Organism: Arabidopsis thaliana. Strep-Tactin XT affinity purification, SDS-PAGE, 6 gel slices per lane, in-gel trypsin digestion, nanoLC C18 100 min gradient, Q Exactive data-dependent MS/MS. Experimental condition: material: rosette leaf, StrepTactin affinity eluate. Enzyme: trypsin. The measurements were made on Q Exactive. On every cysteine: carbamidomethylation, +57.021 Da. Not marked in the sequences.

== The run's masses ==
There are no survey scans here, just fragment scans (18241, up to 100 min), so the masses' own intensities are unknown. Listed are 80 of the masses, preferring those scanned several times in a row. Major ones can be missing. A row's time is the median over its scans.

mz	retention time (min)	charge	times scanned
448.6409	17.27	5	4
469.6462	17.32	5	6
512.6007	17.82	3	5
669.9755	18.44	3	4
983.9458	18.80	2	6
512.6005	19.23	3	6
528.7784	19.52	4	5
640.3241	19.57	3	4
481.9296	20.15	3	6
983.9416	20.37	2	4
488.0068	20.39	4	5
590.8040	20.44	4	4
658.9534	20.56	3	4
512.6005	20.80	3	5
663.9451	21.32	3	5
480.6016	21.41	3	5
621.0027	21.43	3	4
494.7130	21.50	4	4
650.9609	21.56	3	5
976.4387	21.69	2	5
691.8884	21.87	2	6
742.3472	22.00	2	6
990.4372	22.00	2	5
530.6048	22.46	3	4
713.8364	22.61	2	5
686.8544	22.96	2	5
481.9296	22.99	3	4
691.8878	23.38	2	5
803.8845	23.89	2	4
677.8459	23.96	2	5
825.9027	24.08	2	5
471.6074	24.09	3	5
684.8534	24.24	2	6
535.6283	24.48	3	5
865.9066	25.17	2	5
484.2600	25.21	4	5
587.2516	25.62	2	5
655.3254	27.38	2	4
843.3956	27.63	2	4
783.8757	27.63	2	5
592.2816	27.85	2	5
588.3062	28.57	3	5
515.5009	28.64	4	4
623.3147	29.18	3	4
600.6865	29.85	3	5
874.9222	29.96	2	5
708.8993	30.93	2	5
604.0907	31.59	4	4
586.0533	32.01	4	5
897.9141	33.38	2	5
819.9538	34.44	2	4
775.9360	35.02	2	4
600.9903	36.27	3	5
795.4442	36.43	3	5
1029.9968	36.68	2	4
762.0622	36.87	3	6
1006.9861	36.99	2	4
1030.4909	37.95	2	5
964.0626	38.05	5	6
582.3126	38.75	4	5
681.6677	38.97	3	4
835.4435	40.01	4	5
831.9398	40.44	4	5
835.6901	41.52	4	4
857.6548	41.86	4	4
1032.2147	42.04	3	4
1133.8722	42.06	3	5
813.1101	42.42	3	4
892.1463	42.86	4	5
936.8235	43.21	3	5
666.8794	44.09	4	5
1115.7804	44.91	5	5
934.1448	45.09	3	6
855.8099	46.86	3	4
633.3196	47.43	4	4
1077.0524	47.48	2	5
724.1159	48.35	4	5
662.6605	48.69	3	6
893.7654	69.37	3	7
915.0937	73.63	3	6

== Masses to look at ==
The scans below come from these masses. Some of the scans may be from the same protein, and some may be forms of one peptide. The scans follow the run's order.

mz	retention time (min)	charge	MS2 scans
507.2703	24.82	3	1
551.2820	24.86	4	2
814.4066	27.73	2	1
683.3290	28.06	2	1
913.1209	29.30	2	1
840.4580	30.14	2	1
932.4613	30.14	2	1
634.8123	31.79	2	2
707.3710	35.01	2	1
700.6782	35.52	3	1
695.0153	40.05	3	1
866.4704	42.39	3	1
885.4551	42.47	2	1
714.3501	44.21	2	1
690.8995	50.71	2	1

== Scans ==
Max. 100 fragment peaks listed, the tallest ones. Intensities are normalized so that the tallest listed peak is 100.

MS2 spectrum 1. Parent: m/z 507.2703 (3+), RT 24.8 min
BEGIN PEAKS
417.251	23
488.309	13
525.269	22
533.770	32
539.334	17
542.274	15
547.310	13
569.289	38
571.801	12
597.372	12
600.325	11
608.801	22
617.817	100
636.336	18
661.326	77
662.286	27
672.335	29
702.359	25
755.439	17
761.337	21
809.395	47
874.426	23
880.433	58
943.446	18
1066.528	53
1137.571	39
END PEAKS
Peak annotations:
617.82 y11++
661.33 y12++
880.43 y7+
1066.53 y9+
809.40 y6+
1137.57 y10+
569.29 y10++
533.77 y9++
672.34 y5+
702.36 y13-NH3++
525.27 y4+
Likeliest peptide: VVSPASVAHFSQYK, 99%
Protein: RING-type E3 ubiquitin transferase (AT9943_LOCUS2123, A0A7G2DYQ5)

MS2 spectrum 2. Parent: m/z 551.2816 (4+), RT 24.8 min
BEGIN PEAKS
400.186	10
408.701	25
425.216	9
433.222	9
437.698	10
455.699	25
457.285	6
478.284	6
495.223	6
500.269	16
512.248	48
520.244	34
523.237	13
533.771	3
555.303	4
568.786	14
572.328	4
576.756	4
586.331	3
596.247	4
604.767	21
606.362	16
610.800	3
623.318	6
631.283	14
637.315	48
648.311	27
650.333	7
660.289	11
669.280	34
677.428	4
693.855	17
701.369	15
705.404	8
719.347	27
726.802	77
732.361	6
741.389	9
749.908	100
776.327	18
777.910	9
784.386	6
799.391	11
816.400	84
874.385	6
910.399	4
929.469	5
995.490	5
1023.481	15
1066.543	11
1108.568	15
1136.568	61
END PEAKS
Peak annotations:
816.40 y8+
1136.57 b9+
512.25 b8++
637.32 b10++
520.24 y5+
648.31 y6+
719.35 y7+
455.70 b7++
408.70 y8++
693.86 b11++
1023.48 b8+
1108.57 a9+
631.28 y6-NH3+
568.79 b9++
523.24 b4+
1066.54 y10+
400.19 y8-NH3++
777.91 b13++
425.22 b10+++
433.22 y4+
929.47 y9+
995.49 a8+
910.40 b7+
533.77 y10++
Likeliest peptide: DRHNICNLIHLPAQSGNSR, 99%
Protein: CDK5RAP1-like protein (At4g36390, Q8H0V1)

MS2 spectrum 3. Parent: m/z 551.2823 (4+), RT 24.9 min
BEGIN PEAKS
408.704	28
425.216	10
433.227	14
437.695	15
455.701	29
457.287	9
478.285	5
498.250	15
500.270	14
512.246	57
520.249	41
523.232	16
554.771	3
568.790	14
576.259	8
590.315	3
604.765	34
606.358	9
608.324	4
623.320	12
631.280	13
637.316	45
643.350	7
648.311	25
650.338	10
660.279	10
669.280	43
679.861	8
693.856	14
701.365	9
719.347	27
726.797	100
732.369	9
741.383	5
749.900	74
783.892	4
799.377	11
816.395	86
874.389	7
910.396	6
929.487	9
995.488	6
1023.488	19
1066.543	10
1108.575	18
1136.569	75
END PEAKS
Same precursor as scan 2 and at about the same time. Recurring here: that scan's b11++, y5+, y6+, y7+, y8+, y8++, y9+ and y10+.
Peak annotations:
816.40 y8+
1136.57 b9+
512.25 b8++
637.32 b10++
520.25 y5+
455.70 b7++
408.70 y8++
719.35 y7+
648.31 y6+
1023.49 b8+
1108.58 a9+
523.23 b4+
693.86 b11++
568.79 b9++
631.28 y6-NH3+
799.38 y8-NH3+
1066.54 y10+
425.22 b10+++
929.49 y9+
995.49 a8+
910.40 b7+
783.89 y14++
590.32 y11++
Likeliest peptide: DRHNICNLIHLPAQSGNSR, 99%
Protein: CDK5RAP1-like protein (At4g36390, Q8H0V1)

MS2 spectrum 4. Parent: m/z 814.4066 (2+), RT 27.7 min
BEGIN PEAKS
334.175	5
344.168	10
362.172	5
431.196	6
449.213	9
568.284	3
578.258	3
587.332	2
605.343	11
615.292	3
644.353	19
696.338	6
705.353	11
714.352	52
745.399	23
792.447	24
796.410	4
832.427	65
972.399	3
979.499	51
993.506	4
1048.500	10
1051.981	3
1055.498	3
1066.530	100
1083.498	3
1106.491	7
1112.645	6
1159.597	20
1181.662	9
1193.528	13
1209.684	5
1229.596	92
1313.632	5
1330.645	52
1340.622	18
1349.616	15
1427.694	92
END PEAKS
Peak annotations:
1066.53 y10+
1229.60 y11+
1427.69 y13+
832.43 y8+
714.35 y13++
1330.65 y12+
979.50 y9+
745.40 y7+
644.35 y6+
705.35 y13-H2O++
362.17 int PTY
587.33 y5+
Likeliest peptide: TVPTYSFSTGNQIGR, 90%
Protein: Protein VAC14 homolog (VAC14, Q9ZU97)

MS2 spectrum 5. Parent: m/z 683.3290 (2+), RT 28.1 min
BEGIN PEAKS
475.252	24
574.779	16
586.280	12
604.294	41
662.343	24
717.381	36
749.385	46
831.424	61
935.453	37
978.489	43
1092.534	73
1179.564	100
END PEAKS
Peak annotations:
1179.56 y10+
1092.53 y9+
831.42 y7+
978.49 y8+
604.29 y5+
717.38 y6+
475.25 y4+
586.28 y5-H2O+
Likeliest peptide: WSNFNLEEQAK, 99%
Protein: Trifunctional UDP-glucose 4,6-dehydratase/UDP-4-keto-6-deoxy-D-glucose 3,5-epimerase/UDP-4-keto-L-rhamnose-reductase RHM3 (RHM3, Q9LH76)

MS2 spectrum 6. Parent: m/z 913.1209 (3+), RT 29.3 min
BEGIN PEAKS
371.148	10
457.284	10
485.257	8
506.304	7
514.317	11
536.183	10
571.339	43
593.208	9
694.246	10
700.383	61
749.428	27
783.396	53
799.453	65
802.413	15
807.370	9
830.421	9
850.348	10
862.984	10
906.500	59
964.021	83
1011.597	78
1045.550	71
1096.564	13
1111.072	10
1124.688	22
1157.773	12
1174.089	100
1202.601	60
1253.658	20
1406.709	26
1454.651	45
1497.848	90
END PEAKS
Peak annotations:
1174.09 y21++
1497.85 y14+
964.02 y18++
1011.60 y9+
1045.55 y19++
799.45 y7+
700.38 y6+
1202.60 y22++
906.50 y17++
571.34 y5+
749.43 y14++
1124.69 y10+
514.32 y4+
536.18 int PCYD
862.98 y16++
506.30 y9++
Likeliest peptide: ETTGPCYDSQVGSTQLVLVEGPNKR picked at isotope +2, 99%
Protein: CDK5RAP1-like protein (At4g36390, Q8H0V1)

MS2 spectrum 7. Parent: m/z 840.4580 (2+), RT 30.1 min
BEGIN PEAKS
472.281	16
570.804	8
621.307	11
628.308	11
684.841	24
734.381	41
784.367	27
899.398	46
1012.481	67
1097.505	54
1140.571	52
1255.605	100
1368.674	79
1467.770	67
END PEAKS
Peak annotations:
1255.61 y10+
1368.67 y11+
1467.77 y12+
1012.48 y8+
1140.57 y9+
899.40 y7+
734.38 y12++
784.37 y6+
684.84 y11++
628.31 y10++
621.31 y5+
Likeliest peptide: IVVLDKLDYCSNLK, 99%
Protein: Trifunctional UDP-glucose 4,6-dehydratase/UDP-4-keto-6-deoxy-D-glucose 3,5-epimerase/UDP-4-keto-L-rhamnose-reductase RHM1 (RHM1, Q9SYM5) (or a close relative)

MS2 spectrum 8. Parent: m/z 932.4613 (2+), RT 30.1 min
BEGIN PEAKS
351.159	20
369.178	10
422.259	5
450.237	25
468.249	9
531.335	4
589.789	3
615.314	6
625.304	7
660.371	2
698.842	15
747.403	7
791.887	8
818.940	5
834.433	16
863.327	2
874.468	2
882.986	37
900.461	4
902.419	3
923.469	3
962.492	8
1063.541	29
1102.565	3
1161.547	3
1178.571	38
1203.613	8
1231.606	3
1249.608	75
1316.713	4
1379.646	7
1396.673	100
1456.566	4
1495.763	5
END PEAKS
Peak annotations:
1396.67 y12+
1249.61 y11+
1178.57 y10+
1063.54 y9+
450.24 b5-H2O+
834.43 y7+
698.84 y12++
369.18 b4+
468.25 b5+
791.89 y14++
962.49 y8+
747.40 y6+
1379.65 y12-NH3+
625.30 y11++
615.31 b6+
1495.76 y13+
531.34 y4+
589.79 y10++
1161.55 y10-NH3+
1231.61 y11-H2O+
902.42 b9+
660.37 y5+
Likeliest peptide: (-17.03)-QAVSVFADTQSSEIKDR, 99%
Protein: Beta-adaptin-like protein A (BETAA-AD, Q9LDK9)

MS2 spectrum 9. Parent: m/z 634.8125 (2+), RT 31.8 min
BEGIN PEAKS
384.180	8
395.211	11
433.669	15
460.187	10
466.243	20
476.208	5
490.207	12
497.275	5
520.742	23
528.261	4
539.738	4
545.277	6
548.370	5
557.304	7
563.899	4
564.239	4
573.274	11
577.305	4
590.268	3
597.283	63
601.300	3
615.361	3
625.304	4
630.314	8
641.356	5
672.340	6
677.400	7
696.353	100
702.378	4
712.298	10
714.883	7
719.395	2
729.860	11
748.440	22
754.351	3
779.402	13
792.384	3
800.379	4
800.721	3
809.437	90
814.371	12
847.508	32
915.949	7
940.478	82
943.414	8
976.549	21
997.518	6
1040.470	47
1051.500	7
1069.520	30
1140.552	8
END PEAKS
Peak annotations:
696.35 y6+
809.44 y7+
940.48 y8+
597.28 y5+
1069.52 y9+
466.24 y4+
573.27 b6+
460.19 b5+
1140.55 y10+
545.28 a6+
672.34 b7+
Likeliest peptide: AGAEMLVMAYGR, 99%
Protein: Trifunctional UDP-glucose 4,6-dehydratase/UDP-4-keto-6-deoxy-D-glucose 3,5-epimerase/UDP-4-keto-L-rhamnose-reductase RHM1 (RHM1, Q9SYM5) (or a close relative)

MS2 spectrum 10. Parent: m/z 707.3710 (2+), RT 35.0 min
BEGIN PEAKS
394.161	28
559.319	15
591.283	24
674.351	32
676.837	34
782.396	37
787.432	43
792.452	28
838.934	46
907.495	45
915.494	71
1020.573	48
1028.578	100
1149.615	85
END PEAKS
Peak annotations:
1149.62 y10+
1020.57 y9+
907.50 y8+
394.16 b3+
Likeliest peptide: TYEIDSQFLIGK, 90%
Protein: Maltase (AT9943_LOCUS18913, A0A7G2FDZ4)
Further peaks fit a co-eluting peptide: GGIGVIQIDEAALR [z=2] - y5+ 559.32, y6+ 674.35, y7+ 787.43, y8+ 915.49, y9+ 1028.58

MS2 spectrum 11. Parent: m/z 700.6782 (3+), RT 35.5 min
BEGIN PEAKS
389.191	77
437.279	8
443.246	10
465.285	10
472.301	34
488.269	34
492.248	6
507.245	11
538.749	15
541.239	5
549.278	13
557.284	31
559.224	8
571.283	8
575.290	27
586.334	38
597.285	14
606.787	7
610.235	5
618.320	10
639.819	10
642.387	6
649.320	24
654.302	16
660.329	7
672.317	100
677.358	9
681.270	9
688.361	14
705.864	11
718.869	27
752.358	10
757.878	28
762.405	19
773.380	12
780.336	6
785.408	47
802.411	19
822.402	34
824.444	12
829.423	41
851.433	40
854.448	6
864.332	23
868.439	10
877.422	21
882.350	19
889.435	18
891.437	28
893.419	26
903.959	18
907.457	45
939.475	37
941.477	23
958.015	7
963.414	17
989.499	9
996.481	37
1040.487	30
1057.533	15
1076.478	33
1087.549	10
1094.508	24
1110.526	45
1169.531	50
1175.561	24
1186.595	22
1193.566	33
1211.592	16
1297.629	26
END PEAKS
Peak annotations:
1169.53 y9+
1040.49 y8+
891.44 y14++
1297.63 y10+
649.32 y10++
877.42 y7+
802.41 b7+
762.41 y6+
549.28 y4+
705.86 y11++
660.33 b11-H2O++
Likeliest peptide: AM(+15.99)VEELLKEYDNVCTLR picked at isotope +1, 99%
Protein: Trifunctional UDP-glucose 4,6-dehydratase/UDP-4-keto-6-deoxy-D-glucose 3,5-epimerase/UDP-4-keto-L-rhamnose-reductase RHM1 (RHM1, Q9SYM5)

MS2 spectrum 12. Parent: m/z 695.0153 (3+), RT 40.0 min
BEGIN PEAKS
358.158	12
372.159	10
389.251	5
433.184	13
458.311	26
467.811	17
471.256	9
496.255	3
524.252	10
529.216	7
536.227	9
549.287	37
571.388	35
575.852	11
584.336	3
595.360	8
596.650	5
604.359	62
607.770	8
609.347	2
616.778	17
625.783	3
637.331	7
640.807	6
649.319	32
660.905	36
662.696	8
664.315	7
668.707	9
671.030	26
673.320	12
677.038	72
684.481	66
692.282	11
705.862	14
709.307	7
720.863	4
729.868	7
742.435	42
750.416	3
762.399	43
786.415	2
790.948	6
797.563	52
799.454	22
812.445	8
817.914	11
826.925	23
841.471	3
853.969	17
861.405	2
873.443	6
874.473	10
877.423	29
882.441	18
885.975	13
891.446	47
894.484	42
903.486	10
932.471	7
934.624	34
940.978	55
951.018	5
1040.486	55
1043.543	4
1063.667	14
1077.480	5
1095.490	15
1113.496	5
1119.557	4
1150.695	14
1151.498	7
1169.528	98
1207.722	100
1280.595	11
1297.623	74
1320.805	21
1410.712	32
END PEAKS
Peak annotations:
1169.53 y9+
1297.62 y10+
940.98 y15++
1040.49 y8+
891.45 y14++
762.40 y6+
549.29 y4+
649.32 y10++
1410.71 y11+
877.42 y7+
826.93 y13++
882.44 y14-H2O++
705.86 y11++
673.32 b6+
817.91 y13-H2O++
1280.60 y10-NH3+
932.47 y15-NH3++
640.81 y10-NH3++
389.25 y3+
1043.54 b9+
786.42 b7+
Likeliest peptide: AMVEELLKEYDNVCTLR, 99%
Protein: Trifunctional UDP-glucose 4,6-dehydratase/UDP-4-keto-6-deoxy-D-glucose 3,5-epimerase/UDP-4-keto-L-rhamnose-reductase RHM1 (RHM1, Q9SYM5)

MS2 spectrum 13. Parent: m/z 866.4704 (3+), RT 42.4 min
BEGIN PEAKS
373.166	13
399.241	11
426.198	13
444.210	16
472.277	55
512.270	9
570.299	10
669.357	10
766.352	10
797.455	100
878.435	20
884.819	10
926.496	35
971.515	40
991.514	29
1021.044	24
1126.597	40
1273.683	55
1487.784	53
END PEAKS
Peak annotations:
797.46 y7+
1273.68 y11+
1487.78 y13+
971.52 y18++
1126.60 y10+
926.50 b10+
1021.04 y19++
444.21 b5+
426.20 b5-H2O+
Likeliest peptide: ALDSGIVAQAALDVFTVEPPVKDNK, 90%
Protein: D-3-phosphoglycerate dehydrogenase 3, chloroplastic (PGDH3, Q9LT69)

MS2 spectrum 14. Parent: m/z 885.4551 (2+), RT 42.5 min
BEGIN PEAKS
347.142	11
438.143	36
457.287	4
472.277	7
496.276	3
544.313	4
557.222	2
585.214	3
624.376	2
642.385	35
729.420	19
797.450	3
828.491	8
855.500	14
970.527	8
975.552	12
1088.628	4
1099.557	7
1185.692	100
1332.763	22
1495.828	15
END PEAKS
Peak annotations:
1185.69 y11+
438.14 b3+
642.39 y6+
1332.76 y12+
729.42 y7+
1495.83 y13+
975.55 y9+
828.49 y8+
544.31 int PLFVS
1088.63 y10+
496.28 int PGVLE
585.21 b4+
557.22 a4+
624.38 y6-H2O+
Likeliest peptide: NCYFPLFVSPGVLEK, 99%
Protein: Proline--tRNA ligase, cytoplasmic (At3g62120, Q9M1R2)

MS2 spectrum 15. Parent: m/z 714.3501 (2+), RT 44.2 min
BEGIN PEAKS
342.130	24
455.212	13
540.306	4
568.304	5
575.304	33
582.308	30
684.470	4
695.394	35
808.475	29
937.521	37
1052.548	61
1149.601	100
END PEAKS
Peak annotations:
1149.60 y9+
1052.55 y8+
937.52 y7+
695.39 y5+
575.30 y9++
582.31 y4+
808.48 y6+
342.13 int PDE
455.21 int PDEL
568.30 int PDELL
Likeliest peptide: DYPDELLYLMR, 99%
Protein: CDK5RAP1-like protein (At4g36390, Q8H0V1)

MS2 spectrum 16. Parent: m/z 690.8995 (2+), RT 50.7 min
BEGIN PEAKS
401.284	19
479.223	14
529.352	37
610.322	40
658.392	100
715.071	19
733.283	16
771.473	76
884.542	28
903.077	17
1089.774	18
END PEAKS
Peak annotations:
658.39 y6+
771.47 y7+
610.32 b6+
529.35 y5+
884.54 y8+
401.28 y3+
479.22 b5-H2O+
Likeliest peptide: (-17.03)-QALSNLIEGALLR, 90%
Protein: Chloroplast sensor kinase, chloroplastic (CSK, F4HVG8)

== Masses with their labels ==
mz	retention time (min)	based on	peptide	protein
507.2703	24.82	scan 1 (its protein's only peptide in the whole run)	VVSPASVAHFSQYK	RING-type E3 ubiquitin transferase (A0A7G2DYQ5) (rests on one peptide)
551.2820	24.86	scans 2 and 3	DRHNICNLIHLPAQSGNSR	At4g36390
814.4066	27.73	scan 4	TVPTYSFSTGNQIGR	VAC14
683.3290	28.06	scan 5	WSNFNLEEQAK	RHM3
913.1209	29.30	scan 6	ETTGPCYDSQVGSTQLVLVEGPNKR picked at isotope +2	At4g36390
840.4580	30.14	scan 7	IVVLDKLDYCSNLK	RHM1 (or a close relative)
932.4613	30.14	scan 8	(-17.03)-QAVSVFADTQSSEIKDR	BETAA-AD
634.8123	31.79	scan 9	AGAEMLVMAYGR	RHM1 (or a close relative)
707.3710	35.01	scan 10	TYEIDSQFLIGK	Maltase (A0A7G2FDZ4)
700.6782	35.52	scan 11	AM(+15.99)VEELLKEYDNVCTLR picked at isotope +1	RHM1
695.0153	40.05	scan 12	AMVEELLKEYDNVCTLR	RHM1
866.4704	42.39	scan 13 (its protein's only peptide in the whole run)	ALDSGIVAQAALDVFTVEPPVKDNK	PGDH3 (rests on one peptide)
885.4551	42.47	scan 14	NCYFPLFVSPGVLEK	At3g62120
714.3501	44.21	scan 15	DYPDELLYLMR	At4g36390
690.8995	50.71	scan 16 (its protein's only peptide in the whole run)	(-17.03)-QALSNLIEGALLR	CSK (rests on one peptide)

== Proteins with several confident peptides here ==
- Scans 2, 3, 6 and 15: 3 peptides of CDK5RAP1-like protein (At4g36390, Q8H0V1). These scans cover residues 402-431 and 531-555 of its 640 residues.
- Scans 7, 9, 11 and 12: 3 peptides of Trifunctional UDP-glucose 4,6-dehydratase/UDP-4-keto-6-deoxy-D-glucose 3,5-epimerase/UDP-4-keto-L-rhamnose-reductase RHM1 (RHM1, Q9SYM5). These scans cover residues 35-48, 164-175 and 521-537 of its 669 residues. 2 of the peptides could also come from a close relative.